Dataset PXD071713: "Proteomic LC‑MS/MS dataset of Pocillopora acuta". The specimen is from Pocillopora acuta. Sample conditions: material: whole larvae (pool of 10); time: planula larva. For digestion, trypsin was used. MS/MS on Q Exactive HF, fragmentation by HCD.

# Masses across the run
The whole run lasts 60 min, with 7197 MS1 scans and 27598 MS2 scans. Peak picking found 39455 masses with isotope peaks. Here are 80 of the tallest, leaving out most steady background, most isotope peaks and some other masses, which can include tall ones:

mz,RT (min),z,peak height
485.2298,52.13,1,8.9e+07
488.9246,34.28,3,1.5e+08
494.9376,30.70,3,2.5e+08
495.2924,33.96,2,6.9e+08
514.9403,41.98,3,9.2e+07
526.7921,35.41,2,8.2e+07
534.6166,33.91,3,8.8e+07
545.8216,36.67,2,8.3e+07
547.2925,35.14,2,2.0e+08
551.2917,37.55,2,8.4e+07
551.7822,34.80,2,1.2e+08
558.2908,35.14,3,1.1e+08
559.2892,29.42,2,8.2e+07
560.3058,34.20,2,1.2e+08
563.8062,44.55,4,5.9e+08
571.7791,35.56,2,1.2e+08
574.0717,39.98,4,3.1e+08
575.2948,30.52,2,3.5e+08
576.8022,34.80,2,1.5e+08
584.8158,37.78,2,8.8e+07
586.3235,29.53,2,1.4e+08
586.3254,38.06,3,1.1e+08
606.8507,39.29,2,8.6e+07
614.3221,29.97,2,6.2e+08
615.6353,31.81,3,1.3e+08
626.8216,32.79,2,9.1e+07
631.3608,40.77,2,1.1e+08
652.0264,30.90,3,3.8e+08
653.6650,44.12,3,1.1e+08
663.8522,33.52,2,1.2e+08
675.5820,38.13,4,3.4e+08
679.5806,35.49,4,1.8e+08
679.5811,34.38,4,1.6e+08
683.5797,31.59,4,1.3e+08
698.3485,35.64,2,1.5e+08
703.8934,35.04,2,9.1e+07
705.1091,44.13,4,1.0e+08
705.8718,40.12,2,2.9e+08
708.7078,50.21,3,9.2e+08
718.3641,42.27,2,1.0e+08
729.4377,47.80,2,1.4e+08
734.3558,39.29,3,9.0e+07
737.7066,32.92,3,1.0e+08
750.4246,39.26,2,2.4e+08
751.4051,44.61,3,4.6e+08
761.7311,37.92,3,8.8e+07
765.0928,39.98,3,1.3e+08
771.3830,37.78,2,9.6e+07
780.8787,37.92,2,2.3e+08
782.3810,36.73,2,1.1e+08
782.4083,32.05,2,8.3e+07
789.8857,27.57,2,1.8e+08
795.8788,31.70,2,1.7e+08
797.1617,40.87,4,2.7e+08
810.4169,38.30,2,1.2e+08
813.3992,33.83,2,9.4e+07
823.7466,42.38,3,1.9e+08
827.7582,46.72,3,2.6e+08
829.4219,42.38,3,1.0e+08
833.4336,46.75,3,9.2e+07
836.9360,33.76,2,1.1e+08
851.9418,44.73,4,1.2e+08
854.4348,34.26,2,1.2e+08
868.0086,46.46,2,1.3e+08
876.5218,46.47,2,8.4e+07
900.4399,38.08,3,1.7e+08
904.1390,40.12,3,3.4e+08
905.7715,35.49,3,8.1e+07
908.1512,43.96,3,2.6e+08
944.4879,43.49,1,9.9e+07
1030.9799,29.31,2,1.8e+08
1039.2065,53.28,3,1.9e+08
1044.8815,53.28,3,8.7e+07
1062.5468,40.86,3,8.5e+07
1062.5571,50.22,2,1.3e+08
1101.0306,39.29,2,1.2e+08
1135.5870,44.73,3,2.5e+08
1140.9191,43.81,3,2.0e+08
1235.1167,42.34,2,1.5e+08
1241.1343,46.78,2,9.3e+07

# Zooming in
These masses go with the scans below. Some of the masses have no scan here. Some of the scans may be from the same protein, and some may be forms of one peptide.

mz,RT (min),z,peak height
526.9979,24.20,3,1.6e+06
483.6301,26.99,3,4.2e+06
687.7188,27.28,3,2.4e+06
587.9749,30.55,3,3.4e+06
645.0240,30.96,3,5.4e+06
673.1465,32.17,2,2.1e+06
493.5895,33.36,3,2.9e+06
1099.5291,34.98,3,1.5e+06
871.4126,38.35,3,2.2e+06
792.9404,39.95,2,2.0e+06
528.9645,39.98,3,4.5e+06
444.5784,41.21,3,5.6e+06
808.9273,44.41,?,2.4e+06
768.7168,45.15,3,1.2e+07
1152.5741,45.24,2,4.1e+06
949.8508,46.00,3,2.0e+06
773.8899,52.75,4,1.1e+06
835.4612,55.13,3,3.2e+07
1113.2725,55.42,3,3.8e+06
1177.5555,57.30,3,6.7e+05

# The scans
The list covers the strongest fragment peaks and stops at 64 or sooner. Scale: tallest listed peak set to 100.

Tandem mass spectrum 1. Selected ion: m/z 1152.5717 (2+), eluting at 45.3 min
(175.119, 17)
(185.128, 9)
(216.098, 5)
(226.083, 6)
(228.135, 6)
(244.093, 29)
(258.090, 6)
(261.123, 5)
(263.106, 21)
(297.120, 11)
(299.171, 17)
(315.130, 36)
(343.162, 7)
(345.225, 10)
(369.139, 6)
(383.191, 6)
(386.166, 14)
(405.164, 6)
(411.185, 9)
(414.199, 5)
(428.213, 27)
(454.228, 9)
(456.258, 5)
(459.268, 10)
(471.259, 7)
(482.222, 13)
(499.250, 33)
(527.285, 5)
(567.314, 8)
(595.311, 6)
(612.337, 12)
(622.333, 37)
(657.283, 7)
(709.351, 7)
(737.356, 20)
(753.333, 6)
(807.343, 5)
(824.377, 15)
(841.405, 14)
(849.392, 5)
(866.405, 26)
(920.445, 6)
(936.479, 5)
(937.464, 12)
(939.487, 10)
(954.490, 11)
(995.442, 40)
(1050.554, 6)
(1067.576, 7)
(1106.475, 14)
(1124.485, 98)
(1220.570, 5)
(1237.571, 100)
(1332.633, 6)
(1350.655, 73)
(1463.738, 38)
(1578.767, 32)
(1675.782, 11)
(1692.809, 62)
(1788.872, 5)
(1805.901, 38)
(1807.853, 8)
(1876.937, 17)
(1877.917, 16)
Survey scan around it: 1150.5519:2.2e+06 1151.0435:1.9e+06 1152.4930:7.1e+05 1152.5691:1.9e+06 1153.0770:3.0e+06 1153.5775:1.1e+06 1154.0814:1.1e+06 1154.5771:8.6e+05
Matched peaks: 175.119 y1 | 345.225 y3 | 459.268 y4 | 622.333 y5 | 737.356 y6 | 866.405 y7 | 995.442 y8 | 1124.485 y9 | 1237.571 y10 | 1350.655 y11 | 1463.738 y12 | 1578.767 y13 | 1692.809 y14 | 1805.901 y15 | 1876.937 y16 | 185.128 b2 | 299.171 b3 | 428.213 b4 | 499.250 b5 | 612.337 b6 | 841.405 b8 | 954.490 b9 | 1067.576 b10 | 1106.475 y9-H2O | 1332.633 y11-H2O | 1675.782 y14-NH3 | 1788.872 y15-NH3 | 411.185 b4-NH3 | 482.222 b5-NH3 | 595.311 b6-NH3 | 709.351 b7-NH3 | 824.377 b8-NH3 | 936.479 b9-H2O | 937.464 b9-NH3 | 1050.554 b10-NH3 | 471.259 a5 | 216.098 internal NE-CO | 226.083 internal NE-H2O | 228.135 internal IN | 244.093 internal NE | 297.120 internal NEA-H2O | 315.130 internal NEA | 343.162 internal LND | 414.199 internal ALND
First choice: AINEALNDLLIEEEDYNGLR
Estimated confidence: very high, 99%

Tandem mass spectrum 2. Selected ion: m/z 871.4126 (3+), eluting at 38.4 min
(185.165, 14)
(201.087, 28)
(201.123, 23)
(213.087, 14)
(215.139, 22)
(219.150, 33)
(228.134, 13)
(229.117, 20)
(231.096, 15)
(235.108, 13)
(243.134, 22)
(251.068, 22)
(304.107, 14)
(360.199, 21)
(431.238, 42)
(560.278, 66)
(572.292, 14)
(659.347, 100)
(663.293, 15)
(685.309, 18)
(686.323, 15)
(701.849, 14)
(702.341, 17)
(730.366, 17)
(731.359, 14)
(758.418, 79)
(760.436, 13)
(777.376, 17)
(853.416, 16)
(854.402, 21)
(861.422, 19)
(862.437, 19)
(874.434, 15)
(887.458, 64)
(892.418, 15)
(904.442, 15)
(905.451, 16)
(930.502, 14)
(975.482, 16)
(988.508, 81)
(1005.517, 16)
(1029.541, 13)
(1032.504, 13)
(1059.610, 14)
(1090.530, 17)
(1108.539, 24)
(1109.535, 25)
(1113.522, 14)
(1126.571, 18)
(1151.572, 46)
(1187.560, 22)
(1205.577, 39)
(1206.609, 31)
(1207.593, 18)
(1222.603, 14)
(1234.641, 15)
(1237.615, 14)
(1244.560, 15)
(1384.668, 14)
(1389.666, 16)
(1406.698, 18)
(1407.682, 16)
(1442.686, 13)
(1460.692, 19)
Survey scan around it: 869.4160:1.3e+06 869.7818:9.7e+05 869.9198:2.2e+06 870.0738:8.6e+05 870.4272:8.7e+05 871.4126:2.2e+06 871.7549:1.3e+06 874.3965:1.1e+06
Matched peaks: no assignments
First choice: unknown

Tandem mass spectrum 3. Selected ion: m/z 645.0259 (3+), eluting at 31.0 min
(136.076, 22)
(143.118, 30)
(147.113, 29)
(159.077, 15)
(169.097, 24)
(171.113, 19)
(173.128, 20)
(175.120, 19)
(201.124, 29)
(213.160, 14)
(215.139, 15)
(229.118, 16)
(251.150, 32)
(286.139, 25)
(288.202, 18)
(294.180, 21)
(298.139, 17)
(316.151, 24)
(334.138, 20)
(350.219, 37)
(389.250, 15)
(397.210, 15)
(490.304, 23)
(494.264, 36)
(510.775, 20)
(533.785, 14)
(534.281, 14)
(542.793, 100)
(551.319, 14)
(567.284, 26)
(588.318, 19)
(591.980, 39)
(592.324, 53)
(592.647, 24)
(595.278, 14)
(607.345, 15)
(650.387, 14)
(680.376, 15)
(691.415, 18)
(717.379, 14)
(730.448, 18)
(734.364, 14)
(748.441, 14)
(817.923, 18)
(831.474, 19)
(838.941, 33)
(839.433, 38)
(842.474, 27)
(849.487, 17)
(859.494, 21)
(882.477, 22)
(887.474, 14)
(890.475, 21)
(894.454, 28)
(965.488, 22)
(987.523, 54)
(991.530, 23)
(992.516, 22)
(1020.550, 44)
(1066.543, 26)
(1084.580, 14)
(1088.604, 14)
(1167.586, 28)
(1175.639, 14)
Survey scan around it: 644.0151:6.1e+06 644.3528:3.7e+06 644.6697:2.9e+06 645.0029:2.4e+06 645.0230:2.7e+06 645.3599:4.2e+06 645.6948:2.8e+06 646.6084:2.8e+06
Matched peaks: 147.113 y1 | 490.304 y4 | 890.475 y8 | 987.523 y9 | 494.264 y9++ | 1084.580 y10 | 542.793 y10++ | 251.150 b2 | 350.219 b3 | 691.415 b6 | 748.441 b7 | 849.487 b8 | 533.785 y10-H2O++ | 534.281 y10-NH3++ | 831.474 b8-H2O | 592.324 b12-H2O++ | 286.139 internal EVG | 397.210 internal TPPT
First choice: LHVIEVGTPPTGNQPFVK
Estimated confidence: very high, 99%
Likely also present: TGPPAVELTTADEVKEFK, 3+, precursor 644.67. Ions: 159.077 b2 | 294.180 y2 | 551.319 y4 | 650.387 y5 | 894.454 y7 | 965.488 y8 | 1066.543 y9 | 1167.586 y10

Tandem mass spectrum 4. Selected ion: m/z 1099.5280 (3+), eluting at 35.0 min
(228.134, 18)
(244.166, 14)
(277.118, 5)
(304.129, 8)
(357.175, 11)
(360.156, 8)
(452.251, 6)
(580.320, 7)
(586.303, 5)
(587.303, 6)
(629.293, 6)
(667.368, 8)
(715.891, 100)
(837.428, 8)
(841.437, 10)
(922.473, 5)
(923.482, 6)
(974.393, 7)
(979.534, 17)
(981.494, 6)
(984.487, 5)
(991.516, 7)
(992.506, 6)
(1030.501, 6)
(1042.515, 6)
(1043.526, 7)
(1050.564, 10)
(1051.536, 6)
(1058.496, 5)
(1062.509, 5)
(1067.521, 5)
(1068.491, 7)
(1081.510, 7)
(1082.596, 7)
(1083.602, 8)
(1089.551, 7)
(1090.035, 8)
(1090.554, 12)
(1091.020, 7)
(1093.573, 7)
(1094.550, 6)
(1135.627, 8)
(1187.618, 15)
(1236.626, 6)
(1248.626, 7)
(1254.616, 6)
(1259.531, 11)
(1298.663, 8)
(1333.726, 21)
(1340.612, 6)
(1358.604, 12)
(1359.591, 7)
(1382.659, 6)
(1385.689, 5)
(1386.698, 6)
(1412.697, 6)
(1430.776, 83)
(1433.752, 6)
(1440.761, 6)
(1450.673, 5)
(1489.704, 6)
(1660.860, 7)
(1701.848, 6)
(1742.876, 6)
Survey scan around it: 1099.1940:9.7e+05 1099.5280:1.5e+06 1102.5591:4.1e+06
Matched peaks: 244.166 y2 | 580.320 y5 | 979.534 y9 | 1135.627 y11 | 1333.726 y13 | 667.368 y13++ | 1430.776 y14 | 715.891 y14++ | 1660.860 y16 | 228.134 b2 | 357.175 b3 | 629.293 b6 | 974.393 b10 | 1259.531 b13 | 1358.604 b14 | 1067.521 y20-NH3++ | 1187.618 y23-H2O++ | 277.118 internal FE | 452.251 internal PPTGV
First choice: NLESGQC[+57.0215]GGAGLDVFETEPPTGVSAQLAQHPK picked at isotope +2
Estimated confidence: high, 90%

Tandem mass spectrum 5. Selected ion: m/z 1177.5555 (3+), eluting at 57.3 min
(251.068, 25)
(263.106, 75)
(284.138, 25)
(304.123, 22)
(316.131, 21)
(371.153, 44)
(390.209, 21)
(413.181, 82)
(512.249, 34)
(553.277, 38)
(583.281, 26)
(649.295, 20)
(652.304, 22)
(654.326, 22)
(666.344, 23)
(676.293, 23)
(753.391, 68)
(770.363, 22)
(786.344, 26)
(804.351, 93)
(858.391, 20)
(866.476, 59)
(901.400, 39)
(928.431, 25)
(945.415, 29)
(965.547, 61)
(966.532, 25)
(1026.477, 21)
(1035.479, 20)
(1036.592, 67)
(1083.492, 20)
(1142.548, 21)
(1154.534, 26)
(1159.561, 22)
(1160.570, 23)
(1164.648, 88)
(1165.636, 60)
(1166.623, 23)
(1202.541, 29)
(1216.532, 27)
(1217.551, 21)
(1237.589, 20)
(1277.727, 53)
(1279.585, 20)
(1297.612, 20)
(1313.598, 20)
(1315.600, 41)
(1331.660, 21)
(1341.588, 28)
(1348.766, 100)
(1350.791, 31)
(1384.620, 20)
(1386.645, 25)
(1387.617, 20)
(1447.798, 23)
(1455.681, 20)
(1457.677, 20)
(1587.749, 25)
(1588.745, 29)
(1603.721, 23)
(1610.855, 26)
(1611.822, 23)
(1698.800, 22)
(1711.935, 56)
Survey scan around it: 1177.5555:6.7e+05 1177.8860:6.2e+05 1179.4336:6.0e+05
Matched peaks: no assignments
First choice: unidentified

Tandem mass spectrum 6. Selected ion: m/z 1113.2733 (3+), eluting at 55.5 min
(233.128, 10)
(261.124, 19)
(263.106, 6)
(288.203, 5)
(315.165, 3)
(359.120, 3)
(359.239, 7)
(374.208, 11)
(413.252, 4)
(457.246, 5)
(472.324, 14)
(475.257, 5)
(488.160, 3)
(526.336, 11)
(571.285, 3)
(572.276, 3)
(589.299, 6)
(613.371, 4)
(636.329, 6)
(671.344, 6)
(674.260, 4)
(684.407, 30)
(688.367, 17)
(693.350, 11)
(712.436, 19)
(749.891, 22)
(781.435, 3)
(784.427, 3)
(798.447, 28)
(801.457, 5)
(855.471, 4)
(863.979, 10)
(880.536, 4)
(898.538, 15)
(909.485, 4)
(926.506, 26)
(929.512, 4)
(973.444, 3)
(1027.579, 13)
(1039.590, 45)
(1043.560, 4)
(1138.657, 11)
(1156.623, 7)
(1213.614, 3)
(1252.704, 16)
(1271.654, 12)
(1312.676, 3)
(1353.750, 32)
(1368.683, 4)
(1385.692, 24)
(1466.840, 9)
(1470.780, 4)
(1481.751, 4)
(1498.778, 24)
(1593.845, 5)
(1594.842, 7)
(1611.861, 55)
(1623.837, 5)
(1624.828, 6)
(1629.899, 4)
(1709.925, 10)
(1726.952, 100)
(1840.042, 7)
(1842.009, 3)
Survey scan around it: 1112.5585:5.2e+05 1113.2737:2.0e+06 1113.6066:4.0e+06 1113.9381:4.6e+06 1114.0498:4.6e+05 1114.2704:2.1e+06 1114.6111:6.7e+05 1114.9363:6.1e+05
Matched peaks: 288.203 y2 | 359.239 y3 | 472.324 y4 | 684.407 y6 | 798.447 y7 | 926.506 y8 | 1039.590 y9 | 1138.657 y10 | 1252.704 y11 | 1353.750 y12 | 1466.840 y13 | 1629.899 y14 | 1726.952 y15 | 863.979 y15++ | 1840.042 y16 | 413.252 b4 | 526.336 b5 | 613.371 b6 | 712.436 b7 | 898.538 b9 | 1027.579 b10 | 1156.623 b11 | 1271.654 b12 | 636.329 b12++ | 1385.692 b13 | 693.350 b13++ | 1498.778 b14 | 749.891 b14++ | 1611.861 b15 | 1043.560 b19++ | 909.485 y8-NH3 | 1709.925 y15-NH3 | 855.471 y15-NH3++ | 1481.751 b14-NH3 | 1593.845 b15-H2O | 1594.842 b15-NH3 | 1470.780 a14 | 233.128 internal PY-CO | 261.124 internal PY | 315.165 internal TNV | 359.120 internal EDN | 374.208 internal IPY | 475.257 internal PYIT | 488.160 internal EEDN | 589.299 internal PYITN | 688.367 internal PYITNV
First choice: KGQVLSVSVEEDNIIPYITNVLQNPDLALR
Estimated confidence: very high, 99%

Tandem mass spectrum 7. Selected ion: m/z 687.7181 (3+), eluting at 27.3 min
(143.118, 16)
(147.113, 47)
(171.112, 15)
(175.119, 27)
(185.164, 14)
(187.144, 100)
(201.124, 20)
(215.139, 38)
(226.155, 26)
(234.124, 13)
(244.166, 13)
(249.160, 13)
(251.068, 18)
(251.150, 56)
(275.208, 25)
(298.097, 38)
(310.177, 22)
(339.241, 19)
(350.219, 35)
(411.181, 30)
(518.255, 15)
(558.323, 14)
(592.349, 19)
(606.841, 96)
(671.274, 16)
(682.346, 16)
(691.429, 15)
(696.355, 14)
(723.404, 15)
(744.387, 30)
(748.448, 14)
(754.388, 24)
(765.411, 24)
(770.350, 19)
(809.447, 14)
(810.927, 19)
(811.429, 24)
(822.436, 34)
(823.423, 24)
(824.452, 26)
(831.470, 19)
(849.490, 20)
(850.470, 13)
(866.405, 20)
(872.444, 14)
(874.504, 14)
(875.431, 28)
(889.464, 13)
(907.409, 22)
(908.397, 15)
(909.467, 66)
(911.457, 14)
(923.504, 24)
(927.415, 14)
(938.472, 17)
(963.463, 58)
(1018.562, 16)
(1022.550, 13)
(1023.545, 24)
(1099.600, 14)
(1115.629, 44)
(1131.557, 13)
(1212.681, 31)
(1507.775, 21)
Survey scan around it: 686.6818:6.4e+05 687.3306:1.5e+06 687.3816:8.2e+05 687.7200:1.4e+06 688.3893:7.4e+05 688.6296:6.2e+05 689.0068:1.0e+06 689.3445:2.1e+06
Against scan 3, the neutral mass is about 128.08 Da heavier. Recurring here: scan 3's b2, b3, b7, b8 and y1. Shifted by that mass, divided by the ion's charge: that scan's y8 to 1018.562 (y9 here), y10 to 1212.681 (y11 here), y10++ to 606.841 (y11++ here).
Matched peaks: 147.113 y1 | 275.208 y2 | 1018.562 y9 | 1115.629 y10 | 558.323 y10++ | 1212.681 y11 | 606.841 y11++ | 251.150 b2 | 350.219 b3 | 592.349 b5 | 748.448 b7 | 849.490 b8 | 831.470 b8-H2O
First choice: LHVIEVGTPPTGNQPFVKK
Estimated confidence: very high, 99%

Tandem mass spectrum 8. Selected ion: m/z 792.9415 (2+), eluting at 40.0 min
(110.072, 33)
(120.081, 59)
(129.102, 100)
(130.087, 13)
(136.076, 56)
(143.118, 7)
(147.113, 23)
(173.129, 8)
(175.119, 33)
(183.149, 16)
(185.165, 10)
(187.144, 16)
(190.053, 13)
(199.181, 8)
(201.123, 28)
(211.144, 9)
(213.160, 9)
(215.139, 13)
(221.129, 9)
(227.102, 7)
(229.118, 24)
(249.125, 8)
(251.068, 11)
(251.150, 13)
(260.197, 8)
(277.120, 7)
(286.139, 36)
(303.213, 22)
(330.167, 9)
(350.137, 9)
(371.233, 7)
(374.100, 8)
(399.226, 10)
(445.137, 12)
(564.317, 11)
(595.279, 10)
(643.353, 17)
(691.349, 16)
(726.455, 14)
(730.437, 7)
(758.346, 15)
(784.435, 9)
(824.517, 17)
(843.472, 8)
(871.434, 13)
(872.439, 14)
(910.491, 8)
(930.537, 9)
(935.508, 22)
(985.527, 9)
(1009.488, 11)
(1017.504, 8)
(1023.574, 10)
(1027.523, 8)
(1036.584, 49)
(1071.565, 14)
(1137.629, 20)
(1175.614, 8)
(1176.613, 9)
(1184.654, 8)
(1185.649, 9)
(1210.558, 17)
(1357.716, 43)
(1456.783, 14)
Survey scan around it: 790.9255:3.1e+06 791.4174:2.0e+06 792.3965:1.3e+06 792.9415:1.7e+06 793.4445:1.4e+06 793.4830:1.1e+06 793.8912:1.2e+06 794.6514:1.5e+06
Matched peaks: 175.119 y1 | 1036.584 y8 | 1137.629 y9 | 1357.716 y11 | 1456.783 y12 | 211.144 b2-NH3 | 784.435 p-NH3++ | 120.081 imm F | 136.076 imm Y
First choice: KVGYTPDYIFLLR
Estimated confidence: very high, 99%

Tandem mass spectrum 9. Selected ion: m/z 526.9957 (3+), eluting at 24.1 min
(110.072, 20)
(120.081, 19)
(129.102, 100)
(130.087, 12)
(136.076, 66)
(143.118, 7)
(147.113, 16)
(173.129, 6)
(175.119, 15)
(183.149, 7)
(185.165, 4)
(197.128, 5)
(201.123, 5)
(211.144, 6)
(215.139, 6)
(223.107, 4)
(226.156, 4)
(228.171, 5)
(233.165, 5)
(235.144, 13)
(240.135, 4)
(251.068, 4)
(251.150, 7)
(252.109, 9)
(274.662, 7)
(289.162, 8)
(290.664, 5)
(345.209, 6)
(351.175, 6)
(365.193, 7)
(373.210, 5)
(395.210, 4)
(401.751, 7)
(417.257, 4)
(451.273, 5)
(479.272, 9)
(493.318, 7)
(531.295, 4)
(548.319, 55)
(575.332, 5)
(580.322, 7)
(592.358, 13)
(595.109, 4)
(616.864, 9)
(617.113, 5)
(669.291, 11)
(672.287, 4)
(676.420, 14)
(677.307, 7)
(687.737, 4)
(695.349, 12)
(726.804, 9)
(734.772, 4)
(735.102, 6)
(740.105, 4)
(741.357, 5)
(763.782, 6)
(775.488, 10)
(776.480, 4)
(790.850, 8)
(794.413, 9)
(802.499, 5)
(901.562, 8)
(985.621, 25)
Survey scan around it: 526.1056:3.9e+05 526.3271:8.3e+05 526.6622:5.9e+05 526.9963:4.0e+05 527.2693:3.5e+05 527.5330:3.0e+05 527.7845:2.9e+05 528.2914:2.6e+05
Matched peaks: 175.119 y1 | 451.273 y3 | 548.319 y4 | 274.662 y4++ | 676.420 y5 | 775.488 y6 | 985.621 y8 | 493.318 y8++ | 228.171 b2 | 479.272 b4 | 592.358 b5 | 345.209 b6++ | 802.499 b7 | 401.751 b7++ | 901.562 b8 | 531.295 y4-NH3 | 211.144 b2-NH3 | 575.332 b5-NH3 | 226.156 internal KP | 251.150 internal HL | 252.109 internal NH | 351.175 internal VNH | 365.193 internal NHL | 110.072 imm H | 136.076 imm Y
First choice: KVNHLPLVKPYLR picked at isotope +2
Estimated confidence: very high, 99%

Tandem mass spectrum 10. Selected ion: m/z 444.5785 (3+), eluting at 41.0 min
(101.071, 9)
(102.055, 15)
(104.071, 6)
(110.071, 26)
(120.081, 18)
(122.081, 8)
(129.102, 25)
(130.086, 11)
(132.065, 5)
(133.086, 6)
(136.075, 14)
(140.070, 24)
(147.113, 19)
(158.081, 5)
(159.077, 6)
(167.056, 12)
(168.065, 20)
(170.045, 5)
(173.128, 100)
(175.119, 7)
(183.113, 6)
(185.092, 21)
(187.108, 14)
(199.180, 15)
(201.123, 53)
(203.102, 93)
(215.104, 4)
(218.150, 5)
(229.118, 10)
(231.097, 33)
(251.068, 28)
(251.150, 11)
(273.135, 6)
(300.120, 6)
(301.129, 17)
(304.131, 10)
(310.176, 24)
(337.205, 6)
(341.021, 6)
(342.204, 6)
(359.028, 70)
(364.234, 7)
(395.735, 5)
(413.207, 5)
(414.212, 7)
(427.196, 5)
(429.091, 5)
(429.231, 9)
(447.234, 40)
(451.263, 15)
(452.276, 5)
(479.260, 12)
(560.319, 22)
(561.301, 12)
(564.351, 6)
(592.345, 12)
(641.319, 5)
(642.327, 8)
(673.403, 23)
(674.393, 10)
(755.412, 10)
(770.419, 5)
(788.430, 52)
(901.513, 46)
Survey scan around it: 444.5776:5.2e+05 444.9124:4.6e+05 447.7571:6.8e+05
Matched peaks: 147.113 y1 | 310.176 y2 | 447.234 y3 | 560.319 y4 | 673.403 y5 | 337.205 y5++ | 788.430 y6 | 901.513 y7 | 451.263 y7++ | 231.097 b2 | 129.102 y1-H2O | 130.086 y1-NH3 | 770.419 y6-H2O | 300.120 b3-H2O | 413.207 b4-H2O | 641.319 b6-H2O | 203.102 a2 | 342.204 internal LLD | 364.234 internal LLH | 414.212 internal LHY | 429.231 internal SLLD | 479.260 internal DLLH | 102.055 imm E | 110.071 imm H | 136.075 imm Y
First choice: TESLLDLLHYK
Estimated confidence: very high, 99%

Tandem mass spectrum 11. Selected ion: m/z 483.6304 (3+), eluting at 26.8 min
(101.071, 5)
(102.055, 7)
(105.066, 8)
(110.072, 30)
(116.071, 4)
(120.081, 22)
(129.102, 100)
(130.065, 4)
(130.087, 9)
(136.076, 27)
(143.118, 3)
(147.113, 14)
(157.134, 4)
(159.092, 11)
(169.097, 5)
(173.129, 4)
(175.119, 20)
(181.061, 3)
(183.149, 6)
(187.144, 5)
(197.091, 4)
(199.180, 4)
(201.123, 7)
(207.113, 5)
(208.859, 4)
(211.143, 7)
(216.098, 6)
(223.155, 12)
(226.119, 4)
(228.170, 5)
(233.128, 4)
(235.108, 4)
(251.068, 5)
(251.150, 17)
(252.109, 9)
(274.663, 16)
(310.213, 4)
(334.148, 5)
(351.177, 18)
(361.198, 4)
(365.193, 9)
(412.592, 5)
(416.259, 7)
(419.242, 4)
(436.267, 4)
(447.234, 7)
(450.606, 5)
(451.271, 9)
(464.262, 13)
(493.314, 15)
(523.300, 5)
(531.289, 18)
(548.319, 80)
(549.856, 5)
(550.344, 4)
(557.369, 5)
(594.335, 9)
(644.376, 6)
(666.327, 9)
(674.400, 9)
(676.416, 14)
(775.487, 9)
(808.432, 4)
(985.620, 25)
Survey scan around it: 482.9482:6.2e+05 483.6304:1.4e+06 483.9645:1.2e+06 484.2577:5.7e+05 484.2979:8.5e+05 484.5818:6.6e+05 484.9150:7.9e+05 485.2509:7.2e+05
Matched peaks: 175.119 y1 | 451.271 y3 | 548.319 y4 | 274.663 y4++ | 676.416 y5 | 775.487 y6 | 985.620 y8 | 493.314 y8++ | 549.856 y9++ | 412.592 y10+++ | 450.606 y11+++ | 351.177 b3 | 464.262 b4 | 674.400 b6 | 531.289 y4-NH3 | 197.091 b2-NH3 | 334.148 b3-NH3 | 447.234 b4-NH3 | 436.267 a4 | 183.149 internal LP-CO | 211.143 internal LP | 223.155 internal HL-CO | 228.170 internal VK | 251.150 internal HL | 252.109 internal NH | 310.213 internal PLV | 365.193 internal NHL | 110.072 imm H | 136.076 imm Y
First choice: VNHLPLVKPYLR
Estimated confidence: very high, 99%

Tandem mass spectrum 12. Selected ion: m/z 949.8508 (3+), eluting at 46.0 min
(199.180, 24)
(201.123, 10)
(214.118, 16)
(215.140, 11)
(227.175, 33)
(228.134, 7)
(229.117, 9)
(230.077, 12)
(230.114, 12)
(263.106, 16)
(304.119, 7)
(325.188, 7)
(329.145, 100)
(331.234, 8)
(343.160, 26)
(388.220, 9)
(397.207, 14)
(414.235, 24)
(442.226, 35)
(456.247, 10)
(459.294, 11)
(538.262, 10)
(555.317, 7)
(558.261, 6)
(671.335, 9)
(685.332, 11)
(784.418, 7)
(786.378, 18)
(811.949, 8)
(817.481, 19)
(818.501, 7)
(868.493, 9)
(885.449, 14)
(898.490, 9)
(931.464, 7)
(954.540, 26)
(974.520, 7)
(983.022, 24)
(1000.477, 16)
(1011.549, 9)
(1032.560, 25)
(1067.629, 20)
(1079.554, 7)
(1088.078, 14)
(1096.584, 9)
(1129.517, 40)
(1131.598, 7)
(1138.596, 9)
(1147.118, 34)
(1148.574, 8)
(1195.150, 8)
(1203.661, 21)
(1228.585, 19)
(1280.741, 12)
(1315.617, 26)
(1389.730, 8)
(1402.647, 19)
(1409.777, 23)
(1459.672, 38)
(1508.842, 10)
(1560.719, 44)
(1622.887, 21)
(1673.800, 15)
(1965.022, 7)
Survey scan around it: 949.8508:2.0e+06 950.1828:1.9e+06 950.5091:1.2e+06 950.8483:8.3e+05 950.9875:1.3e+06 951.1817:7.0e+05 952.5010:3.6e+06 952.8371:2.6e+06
Matched peaks: 331.234 y3 | 459.294 y4 | 817.481 y8 | 954.540 y9 | 1067.629 y10 | 1280.741 y12 | 1409.777 y13 | 1508.842 y14 | 1622.887 y15 | 811.949 y15++ | 868.493 y16++ | 1965.022 y18 | 983.022 y18++ | 1032.560 y19++ | 1096.584 y20++ | 1147.118 y21++ | 1203.661 y22++ | 214.118 b2 | 329.145 b3 | 442.226 b4 | 555.317 b5 | 784.418 b7 | 974.520 y18-NH3++ | 1088.078 y20-NH3++ | 1138.596 y21-NH3++ | 1195.150 y22-NH3++ | 414.235 a4 | 199.180 internal II-CO | 201.123 internal DI-CO | 215.140 internal IT | 227.175 internal II | 228.134 internal QV | 229.117 internal DI | 230.077 internal ND | 230.114 internal TQ | 343.160 internal NDI | 456.247 internal NDII
First choice: VNDIITQVNDINVENVLHSTAVQALK
Estimated confidence: high, 90%

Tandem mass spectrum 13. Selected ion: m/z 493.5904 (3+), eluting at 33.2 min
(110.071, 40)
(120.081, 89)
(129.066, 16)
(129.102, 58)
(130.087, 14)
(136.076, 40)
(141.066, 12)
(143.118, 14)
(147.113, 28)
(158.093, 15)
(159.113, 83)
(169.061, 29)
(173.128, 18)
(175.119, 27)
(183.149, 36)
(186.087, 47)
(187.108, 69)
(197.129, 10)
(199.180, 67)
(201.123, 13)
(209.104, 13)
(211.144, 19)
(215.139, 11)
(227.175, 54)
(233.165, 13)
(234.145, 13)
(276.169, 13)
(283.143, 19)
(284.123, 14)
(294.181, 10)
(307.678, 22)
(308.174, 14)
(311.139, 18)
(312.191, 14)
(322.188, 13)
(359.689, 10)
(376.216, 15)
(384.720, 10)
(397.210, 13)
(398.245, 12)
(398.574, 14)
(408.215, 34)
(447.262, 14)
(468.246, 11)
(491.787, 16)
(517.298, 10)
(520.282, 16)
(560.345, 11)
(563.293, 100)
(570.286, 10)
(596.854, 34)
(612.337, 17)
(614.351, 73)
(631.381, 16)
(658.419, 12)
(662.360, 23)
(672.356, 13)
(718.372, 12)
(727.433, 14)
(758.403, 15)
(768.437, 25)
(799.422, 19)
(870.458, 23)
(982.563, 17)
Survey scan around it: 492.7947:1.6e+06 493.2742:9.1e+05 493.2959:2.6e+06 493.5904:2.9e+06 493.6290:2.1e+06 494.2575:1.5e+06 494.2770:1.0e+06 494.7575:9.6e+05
Matched peaks: 175.119 y1 | 563.293 y5 | 662.360 y6 | 799.422 y7 | 870.458 y8 | 186.087 b2 | 169.061 b2-NH3 | 158.093 a2 | 308.174 internal AHV | 322.188 internal IAH | 110.071 imm H | 120.081 imm F | 136.076 imm Y
First choice: GQYFIAHVPGFSR
Estimated confidence: very high, 99%
Likely also present: SVVPITLHAIAAASK, 3+, precursor 493.30. Ions: 147.113 y1 | 187.108 b2 | 234.145 y2 | 376.216 y4 | 631.381 y7 | 768.437 y8 | 982.563 y10

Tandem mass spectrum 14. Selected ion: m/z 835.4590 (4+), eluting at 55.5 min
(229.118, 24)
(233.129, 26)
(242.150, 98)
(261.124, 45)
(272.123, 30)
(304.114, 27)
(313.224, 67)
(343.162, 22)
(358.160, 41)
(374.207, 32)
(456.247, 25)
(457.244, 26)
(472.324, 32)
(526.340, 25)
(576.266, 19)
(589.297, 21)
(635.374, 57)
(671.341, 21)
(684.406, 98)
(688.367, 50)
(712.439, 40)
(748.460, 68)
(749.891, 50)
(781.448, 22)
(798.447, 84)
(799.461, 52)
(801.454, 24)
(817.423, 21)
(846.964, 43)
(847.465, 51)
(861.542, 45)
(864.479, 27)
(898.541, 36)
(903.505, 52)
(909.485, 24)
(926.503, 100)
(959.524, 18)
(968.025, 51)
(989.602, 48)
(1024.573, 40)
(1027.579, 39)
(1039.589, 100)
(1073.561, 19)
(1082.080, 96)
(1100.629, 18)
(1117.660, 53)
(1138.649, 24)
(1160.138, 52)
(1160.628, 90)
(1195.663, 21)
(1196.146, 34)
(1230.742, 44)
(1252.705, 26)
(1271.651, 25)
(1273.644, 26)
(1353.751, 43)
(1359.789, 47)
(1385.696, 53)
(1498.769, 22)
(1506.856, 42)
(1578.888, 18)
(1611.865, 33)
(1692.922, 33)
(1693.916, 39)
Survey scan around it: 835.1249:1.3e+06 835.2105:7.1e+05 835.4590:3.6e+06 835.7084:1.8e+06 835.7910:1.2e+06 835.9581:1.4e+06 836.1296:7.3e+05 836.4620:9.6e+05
Matched peaks: 472.324 y4 | 684.406 y6 | 798.447 y7 | 926.503 y8 | 1039.589 y9 | 1138.649 y10 | 1252.705 y11 | 1353.751 y12 | 526.340 b5 | 712.439 b7 | 799.461 b8 | 898.541 b9 | 1027.579 b10 | 1271.651 b12 | 1385.696 b13 | 1498.769 b14 | 749.891 b14++ | 1611.865 b15 | 909.485 y8-NH3 | 781.448 b8-H2O | 343.162 internal DNI | 358.160 internal VEE | 374.207 internal IPY | 456.247 internal DNII | 589.297 internal PYITN | 688.367 internal PYITNV
First choice: KGQVLSVSVEEDNIIPYITNVLQNPDLALR picked at isotope +1
Estimated confidence: very high, 99%

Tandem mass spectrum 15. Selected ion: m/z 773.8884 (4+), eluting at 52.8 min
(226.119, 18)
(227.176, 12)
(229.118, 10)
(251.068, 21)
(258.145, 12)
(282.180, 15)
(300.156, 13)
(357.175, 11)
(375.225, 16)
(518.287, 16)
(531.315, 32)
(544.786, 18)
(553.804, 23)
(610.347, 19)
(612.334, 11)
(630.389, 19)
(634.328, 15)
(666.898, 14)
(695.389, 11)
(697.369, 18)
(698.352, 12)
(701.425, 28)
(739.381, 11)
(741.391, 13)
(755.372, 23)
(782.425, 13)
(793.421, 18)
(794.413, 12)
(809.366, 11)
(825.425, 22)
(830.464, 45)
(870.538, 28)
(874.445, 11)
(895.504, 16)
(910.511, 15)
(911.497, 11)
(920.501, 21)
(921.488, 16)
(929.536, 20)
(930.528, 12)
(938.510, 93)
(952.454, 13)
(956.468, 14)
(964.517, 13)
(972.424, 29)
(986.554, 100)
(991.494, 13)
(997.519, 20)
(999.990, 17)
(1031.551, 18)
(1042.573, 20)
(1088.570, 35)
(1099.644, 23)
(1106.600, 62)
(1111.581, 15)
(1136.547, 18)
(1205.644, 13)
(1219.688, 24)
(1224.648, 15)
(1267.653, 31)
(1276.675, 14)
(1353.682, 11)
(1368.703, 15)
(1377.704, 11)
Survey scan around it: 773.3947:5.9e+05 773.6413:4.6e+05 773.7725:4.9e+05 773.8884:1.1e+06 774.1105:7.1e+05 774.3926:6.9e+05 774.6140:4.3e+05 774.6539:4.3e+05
Matched peaks: no assignments
First choice: none found

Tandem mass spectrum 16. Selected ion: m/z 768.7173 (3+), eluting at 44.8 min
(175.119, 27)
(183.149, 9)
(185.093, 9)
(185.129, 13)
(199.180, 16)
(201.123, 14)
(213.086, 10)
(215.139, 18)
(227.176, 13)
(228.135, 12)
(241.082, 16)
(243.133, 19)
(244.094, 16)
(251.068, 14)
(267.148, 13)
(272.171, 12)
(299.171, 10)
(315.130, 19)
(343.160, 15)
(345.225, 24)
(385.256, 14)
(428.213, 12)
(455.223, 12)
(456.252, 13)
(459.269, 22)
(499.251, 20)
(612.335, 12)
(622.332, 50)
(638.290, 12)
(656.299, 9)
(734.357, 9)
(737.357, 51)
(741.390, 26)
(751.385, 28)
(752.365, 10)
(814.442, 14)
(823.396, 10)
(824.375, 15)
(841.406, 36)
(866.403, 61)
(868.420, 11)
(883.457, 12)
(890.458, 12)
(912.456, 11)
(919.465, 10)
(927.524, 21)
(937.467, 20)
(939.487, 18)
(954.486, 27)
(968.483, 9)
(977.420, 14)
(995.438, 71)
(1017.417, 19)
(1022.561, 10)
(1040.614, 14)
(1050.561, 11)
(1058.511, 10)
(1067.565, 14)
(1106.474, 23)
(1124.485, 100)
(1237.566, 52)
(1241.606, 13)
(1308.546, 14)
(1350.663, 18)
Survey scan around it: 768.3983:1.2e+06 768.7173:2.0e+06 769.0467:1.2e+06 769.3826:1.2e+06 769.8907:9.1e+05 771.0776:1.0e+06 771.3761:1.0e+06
Same neutral mass as scan 1, in a different charge state and at about the same time. Shared peaks include that scan's y4, y5, y6, y7, y8, y9, y10 and y11.
Matched peaks: 175.119 y1 | 345.225 y3 | 459.269 y4 | 622.332 y5 | 737.357 y6 | 866.403 y7 | 995.438 y8 | 1124.485 y9 | 1237.566 y10 | 1350.663 y11 | 185.129 b2 | 299.171 b3 | 428.213 b4 | 499.251 b5 | 612.335 b6 | 841.406 b8 | 954.486 b9 | 1067.565 b10 | 977.420 y8-H2O | 1106.474 y9-H2O | 823.396 b8-H2O | 824.375 b8-NH3 | 937.467 b9-NH3 | 199.180 internal LL-CO | 215.139 internal IE-CO | 227.176 internal LL | 228.135 internal IN | 243.133 internal IE | 244.094 internal NE | 315.130 internal NEA | 343.160 internal LND
First choice: AINEALNDLLIEEEDYNGLR
Estimated confidence: very high, 99%

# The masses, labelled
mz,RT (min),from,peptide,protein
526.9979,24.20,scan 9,KVNHLPLVKPYLR picked at isotope +2,Clathrin heavy chain (A0AAU9WB77)
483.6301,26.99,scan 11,VNHLPLVKPYLR,Clathrin heavy chain (A0AAU9WB77)
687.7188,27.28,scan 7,LHVIEVGTPPTGNQPFVKK,Clathrin heavy chain (A0AAU9WB77)
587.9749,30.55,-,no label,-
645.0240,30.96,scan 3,LHVIEVGTPPTGNQPFVK,Clathrin heavy chain (A0AAU9WB77)
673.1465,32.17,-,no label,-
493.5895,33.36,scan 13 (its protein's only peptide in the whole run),GQYFIAHVPGFSR,Fibronectin type-II domain-containing protein (A0A3M6U0V3) (rests on one peptide)
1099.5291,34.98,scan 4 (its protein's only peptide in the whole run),NLESGQC[+57.0215]GGAGLDVFETEPPTGVSAQLAQHPK picked at isotope +2,D-3-phosphoglycerate dehydrogenase (A0A3M6U9J2) (rests on one peptide)
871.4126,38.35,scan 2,no label,-
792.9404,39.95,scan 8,KVGYTPDYIFLLR,Clathrin heavy chain (A0AAU9WB77)
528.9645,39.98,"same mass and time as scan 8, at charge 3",KVGYTPDYIFLLR,Clathrin heavy chain (A0AAU9WB77)
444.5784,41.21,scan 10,TESLLDLLHYK,Tight junction protein ZO-1-like (A0A3M6U6A7)
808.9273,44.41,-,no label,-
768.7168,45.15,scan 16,AINEALNDLLIEEEDYNGLR,Clathrin heavy chain (A0AAU9WB77)
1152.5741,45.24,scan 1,AINEALNDLLIEEEDYNGLR,Clathrin heavy chain (A0AAU9WB77)
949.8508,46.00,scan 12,VNDIITQVNDINVENVLHSTAVQALK,Tight junction protein ZO-1-like (A0A3M6U6A7)
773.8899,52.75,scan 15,no label,-
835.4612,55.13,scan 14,KGQVLSVSVEEDNIIPYITNVLQNPDLALR picked at isotope +1,Clathrin heavy chain (A0AAU9WB77)
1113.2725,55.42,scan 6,KGQVLSVSVEEDNIIPYITNVLQNPDLALR,Clathrin heavy chain (A0AAU9WB77)
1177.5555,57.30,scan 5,no label,-

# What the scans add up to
- Scans 1, 3, 6, 7, 8, 9, 11, 14 and 16: 7 peptides of Clathrin heavy chain (PMEA_00002586, A0AAU9WB77, Pocillopora meandrina). These scans cover residues 228-246, 321-350, 507-519, 1442-1454 and 1463-1482 of its 1678 residues.
- Scans 10 and 12: 2 peptides of Tight junction protein ZO-1-like (pdam_00003908, A0A3M6U6A7, Pocillopora damicornis). These scans cover residues 83-93 and 293-318 of its 1708 residues.